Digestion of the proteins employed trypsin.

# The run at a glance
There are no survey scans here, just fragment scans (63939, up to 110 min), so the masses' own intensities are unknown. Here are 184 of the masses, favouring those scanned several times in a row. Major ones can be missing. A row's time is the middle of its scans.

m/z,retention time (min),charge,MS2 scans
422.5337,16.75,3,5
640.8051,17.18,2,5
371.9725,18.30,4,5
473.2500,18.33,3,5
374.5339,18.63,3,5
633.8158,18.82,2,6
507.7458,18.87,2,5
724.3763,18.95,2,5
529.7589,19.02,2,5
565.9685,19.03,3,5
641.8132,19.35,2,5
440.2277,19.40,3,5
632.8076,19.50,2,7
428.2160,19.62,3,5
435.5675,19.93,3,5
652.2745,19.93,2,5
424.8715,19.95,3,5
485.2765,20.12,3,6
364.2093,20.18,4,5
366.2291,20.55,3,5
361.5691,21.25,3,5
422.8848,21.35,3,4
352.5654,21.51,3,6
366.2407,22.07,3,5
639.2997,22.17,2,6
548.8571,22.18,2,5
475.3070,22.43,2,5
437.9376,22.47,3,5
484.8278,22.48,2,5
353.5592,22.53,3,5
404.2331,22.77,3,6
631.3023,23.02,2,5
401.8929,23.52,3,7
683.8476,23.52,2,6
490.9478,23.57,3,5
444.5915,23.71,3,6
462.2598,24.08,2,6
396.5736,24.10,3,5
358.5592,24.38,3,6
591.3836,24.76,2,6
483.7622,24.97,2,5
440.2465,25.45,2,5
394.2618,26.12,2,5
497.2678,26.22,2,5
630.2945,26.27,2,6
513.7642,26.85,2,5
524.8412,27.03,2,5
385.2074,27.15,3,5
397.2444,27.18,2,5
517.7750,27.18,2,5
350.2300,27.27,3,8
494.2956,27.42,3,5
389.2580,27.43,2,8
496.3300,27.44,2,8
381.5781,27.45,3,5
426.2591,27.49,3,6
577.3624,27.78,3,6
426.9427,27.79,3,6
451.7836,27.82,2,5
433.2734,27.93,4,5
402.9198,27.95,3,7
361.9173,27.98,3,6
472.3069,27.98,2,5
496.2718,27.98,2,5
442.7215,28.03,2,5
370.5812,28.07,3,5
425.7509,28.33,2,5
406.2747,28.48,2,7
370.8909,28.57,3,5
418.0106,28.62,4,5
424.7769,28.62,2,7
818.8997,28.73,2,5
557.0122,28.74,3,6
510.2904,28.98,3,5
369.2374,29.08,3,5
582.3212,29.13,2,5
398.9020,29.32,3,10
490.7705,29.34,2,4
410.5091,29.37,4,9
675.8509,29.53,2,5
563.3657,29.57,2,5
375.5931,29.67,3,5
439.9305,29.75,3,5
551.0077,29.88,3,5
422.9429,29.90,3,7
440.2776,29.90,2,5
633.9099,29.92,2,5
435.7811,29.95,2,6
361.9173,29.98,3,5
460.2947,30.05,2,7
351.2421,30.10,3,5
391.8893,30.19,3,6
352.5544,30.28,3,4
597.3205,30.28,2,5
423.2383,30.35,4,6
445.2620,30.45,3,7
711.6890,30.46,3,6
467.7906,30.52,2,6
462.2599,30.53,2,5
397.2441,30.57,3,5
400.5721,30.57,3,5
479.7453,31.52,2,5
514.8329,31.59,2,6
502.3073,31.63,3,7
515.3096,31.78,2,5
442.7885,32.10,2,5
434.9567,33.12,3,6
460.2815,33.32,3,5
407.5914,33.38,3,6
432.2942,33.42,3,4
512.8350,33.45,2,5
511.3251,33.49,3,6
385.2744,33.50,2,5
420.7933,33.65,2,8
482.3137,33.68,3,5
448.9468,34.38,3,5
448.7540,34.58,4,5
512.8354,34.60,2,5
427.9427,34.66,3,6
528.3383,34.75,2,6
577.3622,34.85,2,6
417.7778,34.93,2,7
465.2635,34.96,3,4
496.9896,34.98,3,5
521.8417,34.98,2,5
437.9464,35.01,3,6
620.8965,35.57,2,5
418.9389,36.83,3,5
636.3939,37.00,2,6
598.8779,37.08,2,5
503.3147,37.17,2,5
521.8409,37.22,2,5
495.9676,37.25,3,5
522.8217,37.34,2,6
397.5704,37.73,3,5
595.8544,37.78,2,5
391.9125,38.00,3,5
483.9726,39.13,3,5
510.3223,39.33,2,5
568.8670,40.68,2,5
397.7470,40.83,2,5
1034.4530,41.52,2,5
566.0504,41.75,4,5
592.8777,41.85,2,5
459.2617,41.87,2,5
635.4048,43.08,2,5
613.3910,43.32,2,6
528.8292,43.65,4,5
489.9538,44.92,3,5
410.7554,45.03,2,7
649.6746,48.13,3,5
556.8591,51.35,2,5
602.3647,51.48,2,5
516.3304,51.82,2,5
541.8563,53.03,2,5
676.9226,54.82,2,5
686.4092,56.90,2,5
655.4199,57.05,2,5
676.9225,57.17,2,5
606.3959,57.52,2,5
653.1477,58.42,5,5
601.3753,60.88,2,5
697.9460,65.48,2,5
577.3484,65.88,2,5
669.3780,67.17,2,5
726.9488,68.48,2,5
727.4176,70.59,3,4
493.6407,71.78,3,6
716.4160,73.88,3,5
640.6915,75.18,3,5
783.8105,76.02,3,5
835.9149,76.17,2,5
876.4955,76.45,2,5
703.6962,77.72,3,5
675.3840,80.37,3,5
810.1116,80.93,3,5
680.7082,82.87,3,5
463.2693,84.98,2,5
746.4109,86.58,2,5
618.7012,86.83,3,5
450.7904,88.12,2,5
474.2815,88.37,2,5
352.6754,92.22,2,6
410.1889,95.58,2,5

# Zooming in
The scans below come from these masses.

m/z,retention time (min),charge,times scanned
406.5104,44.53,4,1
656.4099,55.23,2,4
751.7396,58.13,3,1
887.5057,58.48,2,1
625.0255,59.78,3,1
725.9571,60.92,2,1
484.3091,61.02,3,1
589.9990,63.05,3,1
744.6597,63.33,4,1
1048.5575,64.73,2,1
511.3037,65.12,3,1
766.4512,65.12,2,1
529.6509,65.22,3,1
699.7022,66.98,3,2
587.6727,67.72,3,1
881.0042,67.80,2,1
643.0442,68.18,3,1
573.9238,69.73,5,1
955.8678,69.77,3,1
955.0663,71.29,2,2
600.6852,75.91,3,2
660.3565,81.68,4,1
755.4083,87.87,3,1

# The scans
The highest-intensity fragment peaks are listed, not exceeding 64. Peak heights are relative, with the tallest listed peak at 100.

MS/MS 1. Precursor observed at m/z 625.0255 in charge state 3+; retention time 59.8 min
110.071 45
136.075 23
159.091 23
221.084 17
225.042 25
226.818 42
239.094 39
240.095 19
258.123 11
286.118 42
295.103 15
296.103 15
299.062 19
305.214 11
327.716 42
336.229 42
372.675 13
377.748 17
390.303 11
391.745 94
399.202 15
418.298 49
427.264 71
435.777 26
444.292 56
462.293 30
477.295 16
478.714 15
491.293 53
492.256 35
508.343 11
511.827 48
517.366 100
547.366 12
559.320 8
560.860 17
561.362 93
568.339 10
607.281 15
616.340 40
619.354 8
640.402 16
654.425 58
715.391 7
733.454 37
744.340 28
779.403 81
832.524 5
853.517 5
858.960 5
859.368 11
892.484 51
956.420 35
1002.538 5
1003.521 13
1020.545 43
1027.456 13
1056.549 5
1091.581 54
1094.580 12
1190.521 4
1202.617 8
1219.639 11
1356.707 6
Interpreted peaks: 444.29 -> y4 | 559.32 -> y5 +D | 616.34 -> y6 +G | 779.40 -> y7 +Y | 892.48 -> y8 +I | 1020.55 -> y9 +Q | 1091.58 -> y10 +A | 1219.64 -> y11 +Q | 1356.71 -> y12 +H | 418.30 -> b1 +[TMTpro]-I | 517.37 -> b2 +V | 654.43 -> b3 +H | 327.72 -> b3++ | 391.75 -> b4++ +Q | 853.52 -> b5 +A | 427.26 -> b5++ | 491.29 -> b6++ +Q | 715.39 -> b10++ | 1002.54 -> y9-H2O | 1003.52 -> y9-NH3 | 1202.62 -> y11-NH3 | 390.30 -> a1 | 619.35 -> precursor-NH3+++ | 110.07 -> H immonium | 136.08 -> Y immonium | 305.21 -> tag ion
Matches:
1. [TMTpro]-IVHQAQIYGDAVVR (confidence 99%)
Probable co-eluting peptide: [TMTpro]-K[TMTpro]GEVVWYAPDHDYGPR/4 at m/z 625.08, with 492.26 -> y4 | 607.28 -> y5 | 744.34 -> y6 | 859.37 -> y7 | 956.42 -> y8 | 1027.46 -> y9 | 1190.52 -> y10

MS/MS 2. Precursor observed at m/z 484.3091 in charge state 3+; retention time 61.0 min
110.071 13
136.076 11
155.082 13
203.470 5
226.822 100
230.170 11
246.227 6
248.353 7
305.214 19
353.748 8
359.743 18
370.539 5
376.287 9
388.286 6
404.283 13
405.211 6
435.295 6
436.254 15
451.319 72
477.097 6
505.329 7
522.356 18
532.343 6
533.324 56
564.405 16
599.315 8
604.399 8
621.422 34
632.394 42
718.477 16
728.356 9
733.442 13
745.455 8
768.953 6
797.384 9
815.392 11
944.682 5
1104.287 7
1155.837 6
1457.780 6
Interpreted peaks: 451.32 -> y1 +K[TMTpro] | 564.41 -> y2 +L | 621.42 -> y3 +G | 718.48 -> y4 +P | 359.74 -> y4++ | 404.28 -> b1 +[TMTpro]-V | 533.32 -> b2 +E | 632.39 -> b3 +V | 733.44 -> b4 +T | 376.29 -> a1 | 505.33 -> a2 | 604.40 -> a3 | 155.08 -> int. PG | 305.21 -> tag ion
Matches:
1. [TMTpro]-VEVTPGLK[TMTpro] (confidence 99%)

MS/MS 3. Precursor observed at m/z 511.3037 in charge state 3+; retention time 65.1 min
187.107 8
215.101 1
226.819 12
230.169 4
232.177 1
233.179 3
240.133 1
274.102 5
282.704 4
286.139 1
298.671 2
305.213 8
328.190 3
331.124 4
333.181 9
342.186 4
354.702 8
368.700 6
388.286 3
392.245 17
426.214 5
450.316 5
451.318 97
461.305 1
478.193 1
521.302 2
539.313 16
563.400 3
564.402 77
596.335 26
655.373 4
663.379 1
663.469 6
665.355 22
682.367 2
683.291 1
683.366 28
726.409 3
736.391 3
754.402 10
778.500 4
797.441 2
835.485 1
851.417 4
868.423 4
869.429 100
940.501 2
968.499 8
Interpreted peaks: 451.32 -> y1 +K[TMTpro] | 564.40 -> y2 +L | 282.70 -> y2++ | 663.47 -> y3 +V | 778.50 -> y4 +D | 392.25 -> b1 +[TMTpro]-S | 539.31 -> b2 +F | 596.34 -> b3 +G | 683.37 -> b4 +S | 754.40 -> b5 +A | 869.43 -> b6 +D | 968.50 -> b7 +V | 521.30 -> b2-H2O | 665.36 -> b4-H2O | 736.39 -> b5-H2O | 851.42 -> b6-H2O | 655.37 -> a4 | 726.41 -> a5 | 940.50 -> a7 | 187.11 -> int. DV-CO | 215.10 -> int. DV | 274.10 -> int. SAD | 286.14 -> int. ADV | 331.12 -> int. GSAD | 305.21 -> tag ion
Matches:
1. [TMTpro]-SFGSADVLK[TMTpro] (confidence 99%)

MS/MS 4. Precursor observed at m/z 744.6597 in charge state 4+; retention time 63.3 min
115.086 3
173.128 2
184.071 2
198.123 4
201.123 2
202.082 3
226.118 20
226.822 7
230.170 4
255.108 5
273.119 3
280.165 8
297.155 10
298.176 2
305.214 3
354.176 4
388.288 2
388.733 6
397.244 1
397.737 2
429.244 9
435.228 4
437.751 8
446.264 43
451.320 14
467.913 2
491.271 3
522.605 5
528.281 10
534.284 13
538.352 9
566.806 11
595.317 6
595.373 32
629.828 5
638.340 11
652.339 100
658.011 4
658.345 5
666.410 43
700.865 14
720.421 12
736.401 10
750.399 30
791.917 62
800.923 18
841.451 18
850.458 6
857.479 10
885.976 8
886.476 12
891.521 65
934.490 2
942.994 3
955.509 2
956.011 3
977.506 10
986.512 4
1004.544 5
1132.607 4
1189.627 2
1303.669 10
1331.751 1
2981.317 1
Interpreted peaks: 451.32 -> y1 +K[TMTpro] | 538.35 -> y2 +S | 595.37 -> y3 +G | 666.41 -> y4 +A | 397.74 -> y5++ +Q | 891.52 -> y6 +P | 446.26 -> y6++ | 720.42 -> b4 | 857.48 -> b5 +H | 429.24 -> b5++ | 1004.54 -> b6 +F | 1132.61 -> b7 +Q | 566.81 -> b7++ | 1189.63 -> b8 +G | 595.32 -> b8++ | 1303.67 -> b9 +N | 652.34 -> b9++ | 700.87 -> b10++ +P | 750.40 -> b11++ +V | 800.92 -> b12++ +T | 850.46 -> b13++ +V | 885.98 -> b14++ +A | 942.99 -> b15++ +N | 986.51 -> b16++ +S | 388.73 -> y5-H2O++ | 437.75 -> y6-NH3++ | 791.92 -> b12-H2O++ | 841.45 -> b13-H2O++ | 934.49 -> b15-NH3++ | 977.51 -> b16-H2O++ | 173.13 -> int. TV-CO | 184.07 -> int. NS-H2O | 198.12 -> int. PQ-CO | 201.12 -> int. TV | 202.08 -> int. NS | 226.12 -> int. PQ | 255.11 -> int. ANS-H2O | 273.12 -> int. ANS | 280.17 -> int. PVT-H2O | 297.16 -> int. PQA | 298.18 -> int. PVT | 354.18 -> int. PQAG | 397.24 -> int. PVTV | 305.21 -> tag ion | 886.48 -> b14++ isotope
Matches:
1. [TMTpro]-SQTVHFQGNPVTVANSIPQAGSK[TMTpro] (confidence 99%)

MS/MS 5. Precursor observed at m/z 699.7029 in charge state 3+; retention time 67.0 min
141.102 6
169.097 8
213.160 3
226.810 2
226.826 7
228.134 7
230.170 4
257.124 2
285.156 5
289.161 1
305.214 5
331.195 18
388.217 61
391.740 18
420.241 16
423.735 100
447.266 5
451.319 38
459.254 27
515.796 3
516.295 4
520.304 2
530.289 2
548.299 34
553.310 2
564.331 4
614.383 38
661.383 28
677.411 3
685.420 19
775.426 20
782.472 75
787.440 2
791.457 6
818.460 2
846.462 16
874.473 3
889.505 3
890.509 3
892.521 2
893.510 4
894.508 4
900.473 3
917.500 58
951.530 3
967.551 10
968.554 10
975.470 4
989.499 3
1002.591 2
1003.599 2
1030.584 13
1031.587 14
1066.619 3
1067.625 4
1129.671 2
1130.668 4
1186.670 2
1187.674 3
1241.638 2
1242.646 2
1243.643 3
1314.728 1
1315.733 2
Interpreted peaks: 289.16 -> y3 +GGR | 787.44 -> y8 | 874.47 -> y9 +S | 989.50 -> y10 +N[Deamidated] | 564.33 -> b3 +[TMTpro]-TAS | 677.41 -> b4 +I | 791.46 -> b5 +N | 1242.65 -> y13-CH4SO | 305.21 -> tag ion | 1243.64 -> y13-CH4SO isotope
Matches:
1. [TMTpro]-TASINLGM[Oxidation]N[Deamidated]SSALNIGGR (confidence 75%)

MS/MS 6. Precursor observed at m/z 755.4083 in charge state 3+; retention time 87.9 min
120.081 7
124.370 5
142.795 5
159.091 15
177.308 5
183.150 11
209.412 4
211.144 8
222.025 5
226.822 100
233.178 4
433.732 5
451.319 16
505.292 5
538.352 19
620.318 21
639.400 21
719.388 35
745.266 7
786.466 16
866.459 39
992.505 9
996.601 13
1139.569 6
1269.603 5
Interpreted peaks: 451.32 -> y1 +K[TMTpro] | 538.35 -> y2 +S | 639.40 -> y3 +T | 786.47 -> y4 +F | 996.60 -> y6 +PL | 505.29 -> b2 +[TMTpro]-EA | 620.32 -> b3 +D | 719.39 -> b4 +V | 866.46 -> b5 +F | 1139.57 -> b7 +WS | 183.15 -> int. PL-CO | 211.14 -> int. PL | 120.08 -> F immonium | 159.09 -> W immonium
Matches:
1. [TMTpro]-EADVFWSEPLFTSK[TMTpro] (confidence 99%)

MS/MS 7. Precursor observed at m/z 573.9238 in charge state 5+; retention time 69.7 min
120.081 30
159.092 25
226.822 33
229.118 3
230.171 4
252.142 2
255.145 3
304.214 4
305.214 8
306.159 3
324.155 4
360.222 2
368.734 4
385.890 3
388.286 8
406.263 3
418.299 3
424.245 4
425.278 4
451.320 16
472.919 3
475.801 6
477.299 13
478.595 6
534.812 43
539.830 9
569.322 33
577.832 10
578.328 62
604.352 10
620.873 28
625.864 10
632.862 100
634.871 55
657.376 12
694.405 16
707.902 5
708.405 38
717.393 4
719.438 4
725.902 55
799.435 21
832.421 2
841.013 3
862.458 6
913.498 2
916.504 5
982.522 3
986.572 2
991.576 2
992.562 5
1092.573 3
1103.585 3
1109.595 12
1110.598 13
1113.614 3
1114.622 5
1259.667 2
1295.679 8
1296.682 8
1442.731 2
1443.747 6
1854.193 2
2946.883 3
Interpreted peaks: 451.32 -> y1 +K[TMTpro] | 304.21 -> y2++ +R | 368.73 -> y3++ +E | 425.28 -> y4++ +I | 475.80 -> y5++ +T | 539.83 -> y6++ +Q | 360.22 -> y6+++ | 604.35 -> y7++ +E | 632.86 -> y8++ +G | 725.90 -> y9++ +W | 799.44 -> y10++ +F | 406.26 -> b1 +[TMTpro]-T | 477.30 -> b3++ +DK[TMTpro] | 534.81 -> b4++ +D | 578.33 -> b5++ +S | 634.87 -> b6++ +L | 708.41 -> b7++ +F | 719.44 -> y3-NH3 | 717.39 -> y9-NH3++ | 569.32 -> b5-H2O++ | 625.86 -> b6-H2O++ | 120.08 -> F immonium | 159.09 -> W immonium | 305.21 -> tag ion
Matches:
1. [TMTpro]-TDK[TMTpro]DSLFWGEQTIERK[TMTpro] (confidence 99%)

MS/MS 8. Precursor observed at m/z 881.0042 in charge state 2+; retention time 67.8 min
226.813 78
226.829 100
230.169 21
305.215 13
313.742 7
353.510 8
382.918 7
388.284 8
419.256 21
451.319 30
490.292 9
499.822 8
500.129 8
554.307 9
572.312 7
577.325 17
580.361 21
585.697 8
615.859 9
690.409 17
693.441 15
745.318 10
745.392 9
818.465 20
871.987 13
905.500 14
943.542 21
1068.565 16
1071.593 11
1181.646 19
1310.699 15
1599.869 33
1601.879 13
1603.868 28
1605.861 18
Interpreted peaks: 451.32 -> y1 +K[TMTpro] | 580.36 -> y2 +E | 693.44 -> y3 +L | 943.54 -> y5 +SY | 1071.59 -> y6 +Q | 419.26 -> b1 +[TMTpro]-N | 490.29 -> b2 +A | 577.33 -> b3 +S | 690.41 -> b4 +I | 818.47 -> b5 +Q | 905.50 -> b6 +S | 1068.57 -> b7 +Y | 1181.65 -> b8 +L | 1310.70 -> b9 +E | 305.22 -> tag ion
Matches:
1. [TMTpro]-NASIQSYLEK[TMTpro] (confidence 99%)

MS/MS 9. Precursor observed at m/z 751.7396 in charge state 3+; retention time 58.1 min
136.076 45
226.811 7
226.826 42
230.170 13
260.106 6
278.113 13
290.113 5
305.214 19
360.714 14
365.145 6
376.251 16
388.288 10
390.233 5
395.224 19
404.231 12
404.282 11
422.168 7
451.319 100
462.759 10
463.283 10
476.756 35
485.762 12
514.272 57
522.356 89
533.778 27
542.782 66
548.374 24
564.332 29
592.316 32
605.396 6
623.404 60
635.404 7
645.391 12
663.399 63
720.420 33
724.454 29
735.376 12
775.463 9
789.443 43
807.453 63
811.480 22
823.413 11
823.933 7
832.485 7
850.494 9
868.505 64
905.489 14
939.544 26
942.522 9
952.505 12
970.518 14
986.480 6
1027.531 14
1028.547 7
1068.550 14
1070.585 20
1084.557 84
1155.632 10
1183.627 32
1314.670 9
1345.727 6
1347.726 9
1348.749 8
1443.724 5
Interpreted peaks: 451.32 -> y1 +K[TMTpro] | 522.36 -> y2 +A | 623.40 -> y3 +T | 724.45 -> y4 +T | 811.48 -> y5 +S | 868.51 -> y6 +G | 939.54 -> y7 +A | 1070.59 -> y8 +M | 376.25 -> b1 +[TMTpro]-A | 463.28 -> b2 +S | 564.33 -> b3 +T | 663.40 -> b4 +V | 720.42 -> b5 +G | 807.45 -> b6 +S | 970.52 -> b7 +Y | 1027.53 -> b8 +G | 1084.56 -> b9 +G | 1183.63 -> b10 +V | 1314.67 -> b11 +M | 605.40 -> y3-H2O | 850.49 -> y6-H2O | 645.39 -> b4-H2O | 789.44 -> b6-H2O | 952.51 -> b7-H2O | 635.40 -> a4 | 942.52 -> a7 | 1155.63 -> a10 | 260.11 -> int. MAG | 278.11 -> int. YGG | 365.15 -> int. GSYG | 136.08 -> Y immonium | 305.21 -> tag ion
Matches:
1. [TMTpro]-ASTVGSYGGVMAGSTTAK[TMTpro] (confidence 99%)

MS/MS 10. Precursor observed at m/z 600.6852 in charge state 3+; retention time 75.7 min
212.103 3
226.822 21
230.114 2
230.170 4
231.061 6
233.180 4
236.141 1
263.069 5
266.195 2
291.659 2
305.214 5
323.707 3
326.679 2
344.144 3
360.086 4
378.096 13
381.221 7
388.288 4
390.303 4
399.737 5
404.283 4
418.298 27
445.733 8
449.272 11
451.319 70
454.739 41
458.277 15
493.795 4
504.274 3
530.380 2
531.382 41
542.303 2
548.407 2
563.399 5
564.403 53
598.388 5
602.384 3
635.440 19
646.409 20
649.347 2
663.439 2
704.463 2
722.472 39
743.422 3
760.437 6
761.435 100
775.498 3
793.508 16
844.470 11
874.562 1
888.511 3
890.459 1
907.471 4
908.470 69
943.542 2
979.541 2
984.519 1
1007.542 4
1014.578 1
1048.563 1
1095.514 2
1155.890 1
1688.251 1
Interpreted peaks: 451.32 -> y1 +K[TMTpro] | 564.40 -> y2 +L | 635.44 -> y3 +A | 722.47 -> y4 +S | 793.51 -> y5 +A | 418.30 -> b1 +[TMTpro]-L | 531.38 -> b2 +I | 646.41 -> b3 +D | 761.44 -> b4 +D | 908.47 -> b5 +M[Oxidation] | 1007.54 -> b6 +V | 704.46 -> y4-H2O | 775.50 -> y5-H2O | 874.56 -> y6-H2O | 743.42 -> b4-H2O | 844.47 -> b5-CH4SO | 890.46 -> b5-H2O | 943.54 -> b6-CH4SO | 1014.58 -> b7-CH4SO | 390.30 -> a1 | 979.54 -> a6 | 212.10 -> int. ASA-H2O | 230.11 -> int. ASA | 231.06 -> int. DD | 263.07 -> int. DM[Oxidation] | 344.14 -> int. IDD | 378.10 -> int. DDM[Oxidation] | 305.21 -> tag ion
Matches:
1. [TMTpro]-LIDDM[Oxidation]VASALK[TMTpro] (confidence 99%)

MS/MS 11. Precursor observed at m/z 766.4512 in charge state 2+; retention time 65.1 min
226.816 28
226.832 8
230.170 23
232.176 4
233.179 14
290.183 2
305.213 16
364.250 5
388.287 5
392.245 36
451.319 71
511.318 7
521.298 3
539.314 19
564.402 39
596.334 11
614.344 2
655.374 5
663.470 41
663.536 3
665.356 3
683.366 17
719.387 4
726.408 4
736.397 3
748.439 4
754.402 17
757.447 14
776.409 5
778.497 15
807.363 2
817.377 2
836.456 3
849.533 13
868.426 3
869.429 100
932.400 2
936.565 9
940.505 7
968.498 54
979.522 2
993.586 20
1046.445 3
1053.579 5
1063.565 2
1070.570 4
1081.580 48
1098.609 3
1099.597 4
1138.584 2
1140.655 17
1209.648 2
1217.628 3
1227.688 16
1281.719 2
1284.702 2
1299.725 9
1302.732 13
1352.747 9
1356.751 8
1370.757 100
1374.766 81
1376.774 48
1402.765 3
The same neutral mass as scan 3, at another charge and at about the same time. Recurring here: scan 3's b4, b5, b6, b7, y1, y2, y3 and y4.
Interpreted peaks: 451.32 -> y1 +K[TMTpro] | 564.40 -> y2 +L | 663.47 -> y3 +V | 778.50 -> y4 +D | 849.53 -> y5 +A | 936.57 -> y6 +S | 993.59 -> y7 +G | 1140.66 -> y8 +F | 392.25 -> b1 +[TMTpro]-S | 539.31 -> b2 +F | 596.33 -> b3 +G | 683.37 -> b4 +S | 754.40 -> b5 +A | 869.43 -> b6 +D | 968.50 -> b7 +V | 1081.58 -> b8 +L | 521.30 -> b2-H2O | 665.36 -> b4-H2O | 736.40 -> b5-H2O | 1063.57 -> b8-H2O | 364.25 -> a1 | 511.32 -> a2 | 655.37 -> a4 | 726.41 -> a5 | 940.51 -> a7 | 1053.58 -> a8 | 757.45 -> precursor-H2O++ | 305.21 -> tag ion
Matches:
1. [TMTpro]-SFGSADVLK[TMTpro] (confidence 99%)

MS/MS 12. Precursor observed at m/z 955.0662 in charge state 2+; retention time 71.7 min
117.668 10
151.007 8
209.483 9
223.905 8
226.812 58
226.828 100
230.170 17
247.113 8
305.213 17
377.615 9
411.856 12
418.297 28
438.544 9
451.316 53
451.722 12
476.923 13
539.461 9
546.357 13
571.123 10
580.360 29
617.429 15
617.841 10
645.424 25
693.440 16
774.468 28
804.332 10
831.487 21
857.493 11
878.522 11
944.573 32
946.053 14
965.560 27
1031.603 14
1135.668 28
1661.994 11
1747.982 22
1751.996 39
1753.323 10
Interpreted peaks: 451.32 -> y1 +K[TMTpro] | 580.36 -> y2 +E | 693.44 -> y3 +L | 878.52 -> y5 +GQ | 965.56 -> y6 +S | 1135.67 -> y8 +GL | 418.30 -> b1 +[TMTpro]-L | 546.36 -> b2 +Q | 645.42 -> b3 +V | 774.47 -> b4 +E | 831.49 -> b5 +G | 944.57 -> b6 +L | 1031.60 -> b7 +S | 617.43 -> a3 | 946.05 -> precursor-H2O++ | 305.21 -> tag ion
Matches:
1. [TMTpro]-LQVEGLSGQLEK[TMTpro] (confidence 99%)

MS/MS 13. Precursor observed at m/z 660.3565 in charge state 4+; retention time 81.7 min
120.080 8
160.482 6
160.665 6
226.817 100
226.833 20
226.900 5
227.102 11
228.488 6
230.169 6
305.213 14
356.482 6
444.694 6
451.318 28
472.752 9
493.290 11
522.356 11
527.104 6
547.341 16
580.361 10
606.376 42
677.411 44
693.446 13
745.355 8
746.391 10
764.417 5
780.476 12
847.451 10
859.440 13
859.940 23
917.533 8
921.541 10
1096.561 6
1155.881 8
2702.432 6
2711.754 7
Interpreted peaks: 451.32 -> y1 +K[TMTpro] | 580.36 -> y2 +E | 693.45 -> y3 +L | 780.48 -> y4 +S | 917.53 -> y5 +H | 746.39 -> y10++ | 859.44 -> y12++ +PE | 493.29 -> b2 +[TMTpro]-ST | 606.38 -> b3 +L | 677.41 -> b4 +A | 921.54 -> b6 +PF | 227.10 -> int. PE | 120.08 -> F immonium | 305.21 -> tag ion | 859.94 -> y12++ isotope
Matches:
1. [TMTpro]-STLAPFPEMSELNHSLEK[TMTpro] (confidence 99%)

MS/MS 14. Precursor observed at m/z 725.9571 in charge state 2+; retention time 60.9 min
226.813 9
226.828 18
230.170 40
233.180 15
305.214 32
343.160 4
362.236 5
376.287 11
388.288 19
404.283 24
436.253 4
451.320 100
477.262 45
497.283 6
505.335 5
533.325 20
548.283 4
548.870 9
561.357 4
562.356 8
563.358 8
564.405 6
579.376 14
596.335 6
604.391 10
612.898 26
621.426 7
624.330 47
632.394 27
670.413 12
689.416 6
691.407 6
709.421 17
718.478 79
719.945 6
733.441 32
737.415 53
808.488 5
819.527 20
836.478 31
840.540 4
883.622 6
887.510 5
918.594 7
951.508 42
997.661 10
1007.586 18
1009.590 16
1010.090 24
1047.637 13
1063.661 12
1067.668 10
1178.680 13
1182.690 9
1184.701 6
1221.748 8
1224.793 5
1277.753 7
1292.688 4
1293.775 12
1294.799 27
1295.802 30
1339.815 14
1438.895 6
Same neutral mass as scan 2, at another charge and at about the same time. Shared peaks include that scan's b1, b2, b3, b4, y1, y2, y3 and y4.
Interpreted peaks: 451.32 -> y1 +K[TMTpro] | 564.41 -> y2 +L | 621.43 -> y3 +G | 718.48 -> y4 +P | 819.53 -> y5 +T | 918.59 -> y6 +V | 1047.64 -> y7 +E | 404.28 -> b1 +[TMTpro]-V | 533.33 -> b2 +E | 632.39 -> b3 +V | 733.44 -> b4 +T | 887.51 -> b6 +PG | 376.29 -> a1 | 505.34 -> a2 | 305.21 -> tag ion
Matches:
1. [TMTpro]-VEVTPGLK[TMTpro] (confidence 99%)

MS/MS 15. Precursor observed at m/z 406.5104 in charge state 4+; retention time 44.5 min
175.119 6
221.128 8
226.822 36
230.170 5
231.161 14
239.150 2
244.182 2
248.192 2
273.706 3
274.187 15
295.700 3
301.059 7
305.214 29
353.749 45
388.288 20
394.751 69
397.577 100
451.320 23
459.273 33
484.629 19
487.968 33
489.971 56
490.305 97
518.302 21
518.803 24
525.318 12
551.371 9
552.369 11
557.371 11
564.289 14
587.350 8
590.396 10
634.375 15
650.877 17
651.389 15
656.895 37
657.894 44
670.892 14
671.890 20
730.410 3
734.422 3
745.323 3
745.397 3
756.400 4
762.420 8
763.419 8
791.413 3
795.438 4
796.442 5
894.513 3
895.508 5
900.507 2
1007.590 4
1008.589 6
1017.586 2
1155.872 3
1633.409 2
Interpreted peaks: 451.32 -> y1 +K[TMTpro] | 353.75 -> y3++ +VR | 525.32 -> y6++ +VDE | 231.16 -> b1++ +[TMTpro]-R | 394.75 -> b4++ +IVD | 459.27 -> b5++ +E | 590.40 -> y2-NH3 | 295.70 -> y2-NH3++ | 557.37 -> b2-NH3 | 900.51 -> b5-NH3 | 305.21 -> tag ion
Matches:
1. [TMTpro]-RIVDEVRK[TMTpro] (confidence 98%)

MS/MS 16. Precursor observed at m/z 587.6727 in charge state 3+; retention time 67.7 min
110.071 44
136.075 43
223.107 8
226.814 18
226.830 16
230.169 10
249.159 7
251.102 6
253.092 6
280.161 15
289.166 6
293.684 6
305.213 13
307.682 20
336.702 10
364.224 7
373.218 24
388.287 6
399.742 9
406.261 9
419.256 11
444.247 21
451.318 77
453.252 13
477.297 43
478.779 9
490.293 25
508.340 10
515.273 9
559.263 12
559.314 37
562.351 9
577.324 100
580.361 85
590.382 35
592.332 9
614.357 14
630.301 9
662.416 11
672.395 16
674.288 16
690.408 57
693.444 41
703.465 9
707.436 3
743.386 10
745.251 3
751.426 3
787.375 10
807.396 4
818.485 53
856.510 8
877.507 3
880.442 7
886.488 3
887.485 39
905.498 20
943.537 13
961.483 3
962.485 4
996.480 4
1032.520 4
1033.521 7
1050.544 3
The same neutral mass as scan 8, in a different charge state and at about the same time. The peaks in common include that scan's b2, b3, b4, b6, y1, y2, y3 and y5.
Interpreted peaks: 451.32 -> y1 +K[TMTpro] | 580.36 -> y2 +E | 693.44 -> y3 +L | 856.51 -> y4 +Y | 943.54 -> y5 +S | 419.26 -> b1 +[TMTpro]-N | 490.29 -> b2 +A | 577.32 -> b3 +S | 690.41 -> b4 +I | 905.50 -> b6 +QS | 562.35 -> y2-H2O | 559.31 -> b3-H2O | 672.40 -> b4-H2O | 887.49 -> b6-H2O | 1050.54 -> b7-H2O | 662.42 -> a4 | 877.51 -> a6 | 223.11 -> int. SY-CO | 251.10 -> int. SY | 136.08 -> Y immonium | 305.21 -> tag ion
Matches:
1. [TMTpro]-NASIQSYLEK[TMTpro] (confidence 99%)

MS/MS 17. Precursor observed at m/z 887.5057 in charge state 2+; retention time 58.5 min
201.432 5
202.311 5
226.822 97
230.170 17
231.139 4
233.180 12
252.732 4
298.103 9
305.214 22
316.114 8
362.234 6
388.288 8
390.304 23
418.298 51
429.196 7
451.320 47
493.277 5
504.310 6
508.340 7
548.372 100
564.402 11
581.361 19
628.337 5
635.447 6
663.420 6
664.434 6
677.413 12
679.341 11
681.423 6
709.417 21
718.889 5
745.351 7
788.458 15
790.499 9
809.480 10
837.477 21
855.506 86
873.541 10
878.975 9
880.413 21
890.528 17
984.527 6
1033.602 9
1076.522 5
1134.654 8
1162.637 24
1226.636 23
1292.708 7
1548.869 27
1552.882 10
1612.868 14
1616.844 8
Interpreted peaks: 451.32 -> y1 +K[TMTpro] | 548.37 -> y2 +P | 677.41 -> y3 +E | 790.50 -> y4 +L | 418.30 -> b1 +[TMTpro]-I | 581.36 -> b2 +Y | 709.42 -> b3 +Q | 837.48 -> b4 +Q | 1226.64 -> b7 +M[Oxidation]LE | 873.54 -> y5-CH4SO | 1292.71 -> y8-CH4SO | 1033.60 -> b6-CH4SO | 1162.64 -> b7-CH4SO | 390.30 -> a1 | 681.42 -> a3 | 809.48 -> a4 | 855.51 -> precursor-CH4SO++ | 305.21 -> tag ion
Matches:
1. [TMTpro]-IYQQM[Oxidation]LEPK[TMTpro] (confidence 99%)

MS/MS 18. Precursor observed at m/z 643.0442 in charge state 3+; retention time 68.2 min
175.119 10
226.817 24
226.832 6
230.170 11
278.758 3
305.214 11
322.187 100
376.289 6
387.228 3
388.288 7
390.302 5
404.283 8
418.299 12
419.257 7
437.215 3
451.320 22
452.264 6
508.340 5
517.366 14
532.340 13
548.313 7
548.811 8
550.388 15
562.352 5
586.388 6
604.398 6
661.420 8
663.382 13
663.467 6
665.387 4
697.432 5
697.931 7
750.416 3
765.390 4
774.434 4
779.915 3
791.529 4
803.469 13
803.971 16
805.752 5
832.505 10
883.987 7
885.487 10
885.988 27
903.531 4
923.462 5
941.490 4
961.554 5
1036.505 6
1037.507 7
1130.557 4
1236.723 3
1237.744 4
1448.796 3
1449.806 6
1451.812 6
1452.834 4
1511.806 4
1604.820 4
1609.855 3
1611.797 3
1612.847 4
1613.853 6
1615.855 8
Interpreted peaks: 175.12 -> y1 +R | 322.19 -> y2 +F | 437.22 -> y3 +N[Deamidated] | 548.31 -> y6++ +EK[TMTpro]P | 418.30 -> b1 +[TMTpro]-L | 517.37 -> b2 +V | 604.40 -> b3 +S | 832.51 -> b5 +ID | 961.55 -> b6 +E | 697.43 -> b7++ +K[TMTpro] | 803.47 -> b9++ +PN[Deamidated] | 586.39 -> b3-H2O | 390.30 -> a1 | 774.43 -> int. DEK[TMTpro]P | 305.21 -> tag ion | 548.81 -> y6++ isotope | 697.93 -> b7++ isotope | 803.97 -> b9++ isotope
Matches:
1. [TMTpro]-LVSIDEK[TMTpro]PN[Deamidated]FR (confidence 99%)

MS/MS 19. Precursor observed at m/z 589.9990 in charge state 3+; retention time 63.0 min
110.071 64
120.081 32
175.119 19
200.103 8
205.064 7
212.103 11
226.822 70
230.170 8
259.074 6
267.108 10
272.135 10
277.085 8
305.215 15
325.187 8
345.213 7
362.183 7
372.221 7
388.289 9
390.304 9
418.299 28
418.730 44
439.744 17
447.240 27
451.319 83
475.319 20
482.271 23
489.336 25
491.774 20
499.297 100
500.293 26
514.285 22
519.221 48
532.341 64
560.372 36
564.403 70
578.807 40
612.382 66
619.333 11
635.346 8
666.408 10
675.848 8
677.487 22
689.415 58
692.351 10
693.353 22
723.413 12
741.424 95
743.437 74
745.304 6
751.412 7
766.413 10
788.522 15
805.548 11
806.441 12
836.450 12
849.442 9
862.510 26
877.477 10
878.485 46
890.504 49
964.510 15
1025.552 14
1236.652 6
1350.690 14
Interpreted peaks: 175.12 -> y1 +R | 499.30 -> y4 +PIN | 612.38 -> y5 +I | 741.42 -> y6 +E | 878.49 -> y7 +H | 439.74 -> y7++ | 1025.55 -> y8 +F | 1236.65 -> y10 +PN | 1350.69 -> y12 +GG | 675.85 -> y12++ | 418.30 -> b1 +[TMTpro]-L | 475.32 -> b2 +G | 532.34 -> b3 +G | 743.44 -> b5 +PN | 890.50 -> b6 +F | 514.29 -> b7++ +H | 578.81 -> b8++ +E | 635.35 -> b9++ +I | 272.14 -> y2-NH3 | 482.27 -> y4-NH3 | 723.41 -> y6-H2O | 390.30 -> a1 | 862.51 -> a6 | 212.10 -> int. PN | 267.11 -> int. HE | 325.19 -> int. PIN | 110.07 -> H immonium | 120.08 -> F immonium | 305.22 -> tag ion
Matches:
1. [TMTpro]-LGGPNFHEIPINR (confidence 99%)

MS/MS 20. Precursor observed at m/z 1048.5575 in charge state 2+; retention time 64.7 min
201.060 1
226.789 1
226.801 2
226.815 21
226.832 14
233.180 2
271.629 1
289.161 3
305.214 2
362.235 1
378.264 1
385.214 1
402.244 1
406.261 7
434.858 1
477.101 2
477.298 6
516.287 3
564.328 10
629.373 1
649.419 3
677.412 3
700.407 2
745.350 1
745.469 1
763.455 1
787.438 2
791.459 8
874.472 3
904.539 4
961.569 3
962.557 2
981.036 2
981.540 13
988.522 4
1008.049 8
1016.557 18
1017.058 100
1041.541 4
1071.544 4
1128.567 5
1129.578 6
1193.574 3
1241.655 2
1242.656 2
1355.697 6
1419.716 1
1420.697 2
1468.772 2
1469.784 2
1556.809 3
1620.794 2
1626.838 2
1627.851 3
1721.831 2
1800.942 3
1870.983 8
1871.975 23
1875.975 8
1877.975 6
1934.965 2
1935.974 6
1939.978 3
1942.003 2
Interpreted peaks: 289.16 -> y3 +GGR | 402.24 -> y4 +I | 516.29 -> y5 +N | 629.37 -> y6 +L | 700.41 -> y7 +A | 787.44 -> y8 +S | 874.47 -> y9 +S | 988.52 -> y10 +N | 406.26 -> b1 +[TMTpro]-T | 477.30 -> b2 +A | 564.33 -> b3 +S | 677.41 -> b4 +I | 791.46 -> b5 +N | 904.54 -> b6 +L | 961.57 -> b7 +G | 385.21 -> y4-NH3 | 1071.54 -> y11-CH4SO | 1128.57 -> y12-CH4SO | 1241.66 -> y13-CH4SO | 1355.70 -> y14-CH4SO | 378.26 -> a1 | 649.42 -> a4 | 1016.56 -> precursor-CH4SO++ | 305.21 -> tag ion | 1129.58 -> y12-CH4SO isotope | 1242.66 -> y13-CH4SO isotope
Matches:
1. [TMTpro]-TASINLGM[Oxidation]NSSALNIGGR (confidence 99%)

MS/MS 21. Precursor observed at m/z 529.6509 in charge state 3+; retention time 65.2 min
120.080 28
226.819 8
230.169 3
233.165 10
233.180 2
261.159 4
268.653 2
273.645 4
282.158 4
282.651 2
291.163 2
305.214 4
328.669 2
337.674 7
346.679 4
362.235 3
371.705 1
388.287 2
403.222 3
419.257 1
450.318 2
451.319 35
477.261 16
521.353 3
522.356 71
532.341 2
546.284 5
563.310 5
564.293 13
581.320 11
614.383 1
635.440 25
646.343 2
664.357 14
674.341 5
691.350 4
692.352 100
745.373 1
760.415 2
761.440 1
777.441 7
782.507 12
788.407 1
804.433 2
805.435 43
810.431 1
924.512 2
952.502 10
Interpreted peaks: 451.32 -> y1 +K[TMTpro] | 522.36 -> y2 +A | 635.44 -> y3 +I | 782.51 -> y4 +F | 362.24 -> b1 +[TMTpro]-G | 477.26 -> b2 +D | 564.29 -> b3 +S | 692.35 -> b4 +Q | 805.44 -> b5 +I | 952.50 -> b6 +F | 546.28 -> b3-H2O | 674.34 -> b4-H2O | 788.41 -> b5-NH3 | 664.36 -> a4 | 777.44 -> a5 | 924.51 -> a6 | 233.17 -> int. IF-CO | 261.16 -> int. IF | 120.08 -> F immonium | 305.21 -> tag ion
Matches:
1. [TMTpro]-GDSQIFIAK[TMTpro] (confidence 99%)

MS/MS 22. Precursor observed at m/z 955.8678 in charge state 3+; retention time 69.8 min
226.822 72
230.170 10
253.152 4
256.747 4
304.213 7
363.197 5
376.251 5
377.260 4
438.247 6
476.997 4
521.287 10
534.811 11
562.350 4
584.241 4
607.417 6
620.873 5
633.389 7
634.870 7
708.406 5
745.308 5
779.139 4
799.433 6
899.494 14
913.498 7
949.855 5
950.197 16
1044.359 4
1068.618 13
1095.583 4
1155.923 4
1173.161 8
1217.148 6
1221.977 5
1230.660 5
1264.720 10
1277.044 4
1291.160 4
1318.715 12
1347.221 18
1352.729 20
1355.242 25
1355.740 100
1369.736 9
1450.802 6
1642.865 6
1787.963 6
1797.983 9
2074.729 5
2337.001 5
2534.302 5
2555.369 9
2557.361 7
Same neutral mass as scan 7, in a different charge state and at about the same time. Shared peaks include that scan's b4++, b6++, b7++, y2++ and y10++.
Interpreted peaks: 607.42 -> y2 +RK[TMTpro] | 304.21 -> y2++ | 1264.72 -> y8 | 1450.80 -> y9 +W | 799.43 -> y10++ +F | 1797.98 -> y12 +SL | 899.49 -> y12++ | 1173.16 -> y14++ +K[TMTpro]D | 1230.66 -> y15++ +D | 521.29 -> b2 +[TMTpro]-TD | 1068.62 -> b4 +K[TMTpro]D | 534.81 -> b4++ | 634.87 -> b6++ +SL | 708.41 -> b7++ +F | 1787.96 -> b10 +WGE | 949.86 -> precursor-H2O+++ | 950.20 -> precursor-NH3+++
Matches:
1. [TMTpro]-TDK[TMTpro]DSLFWGEQTIERK[TMTpro] (confidence 99%)

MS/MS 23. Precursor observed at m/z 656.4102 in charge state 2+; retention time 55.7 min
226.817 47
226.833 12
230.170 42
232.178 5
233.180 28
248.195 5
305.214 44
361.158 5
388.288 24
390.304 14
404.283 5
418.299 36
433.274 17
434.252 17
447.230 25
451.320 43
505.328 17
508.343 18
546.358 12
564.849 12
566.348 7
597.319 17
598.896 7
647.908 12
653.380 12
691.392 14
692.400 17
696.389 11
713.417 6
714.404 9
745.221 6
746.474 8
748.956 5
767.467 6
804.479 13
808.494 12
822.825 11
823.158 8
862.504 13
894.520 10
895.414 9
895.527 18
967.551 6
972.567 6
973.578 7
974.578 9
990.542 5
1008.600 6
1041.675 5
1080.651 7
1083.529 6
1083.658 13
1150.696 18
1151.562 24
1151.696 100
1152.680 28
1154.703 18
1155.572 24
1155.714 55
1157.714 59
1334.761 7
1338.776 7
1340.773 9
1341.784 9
Interpreted peaks: 451.32 -> y1 +K[TMTpro] | 508.34 -> y2 +G | 894.52 -> y6 | 418.30 -> b1 +[TMTpro]-L | 505.33 -> b2 +S | 691.39 -> b4 +GE | 804.48 -> b5 +I | 390.30 -> a1 | 305.21 -> tag ion
Matches:
1. [TMTpro]-LSGEIGK[TMTpro] (confidence 95%)

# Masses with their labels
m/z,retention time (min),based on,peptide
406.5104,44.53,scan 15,[TMTpro]-RIVDEVRK[TMTpro]
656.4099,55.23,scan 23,[TMTpro]-LSGEIGK[TMTpro]
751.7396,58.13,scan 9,[TMTpro]-ASTVGSYGGVMAGSTTAK[TMTpro]
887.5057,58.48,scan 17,[TMTpro]-IYQQM[Oxidation]LEPK[TMTpro]
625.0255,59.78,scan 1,[TMTpro]-IVHQAQIYGDAVVR
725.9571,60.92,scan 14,[TMTpro]-VEVTPGLK[TMTpro]
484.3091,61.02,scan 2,[TMTpro]-VEVTPGLK[TMTpro]
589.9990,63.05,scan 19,[TMTpro]-LGGPNFHEIPINR
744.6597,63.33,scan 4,[TMTpro]-SQTVHFQGNPVTVANSIPQAGSK[TMTpro]
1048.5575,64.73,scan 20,[TMTpro]-TASINLGM[Oxidation]NSSALNIGGR
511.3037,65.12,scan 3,[TMTpro]-SFGSADVLK[TMTpro]
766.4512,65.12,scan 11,[TMTpro]-SFGSADVLK[TMTpro]
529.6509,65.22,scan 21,[TMTpro]-GDSQIFIAK[TMTpro]
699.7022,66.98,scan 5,[TMTpro]-TASINLGM[Oxidation]N[Deamidated]SSALNIGGR (uncertain)
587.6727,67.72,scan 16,[TMTpro]-NASIQSYLEK[TMTpro]
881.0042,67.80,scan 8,[TMTpro]-NASIQSYLEK[TMTpro]
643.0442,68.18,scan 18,[TMTpro]-LVSIDEK[TMTpro]PN[Deamidated]FR
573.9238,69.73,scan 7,[TMTpro]-TDK[TMTpro]DSLFWGEQTIERK[TMTpro]
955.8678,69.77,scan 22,[TMTpro]-TDK[TMTpro]DSLFWGEQTIERK[TMTpro]
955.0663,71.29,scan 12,[TMTpro]-LQVEGLSGQLEK[TMTpro]
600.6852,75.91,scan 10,[TMTpro]-LIDDM[Oxidation]VASALK[TMTpro]
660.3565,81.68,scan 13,[TMTpro]-STLAPFPEMSELNHSLEK[TMTpro]
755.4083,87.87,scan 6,[TMTpro]-EADVFWSEPLFTSK[TMTpro]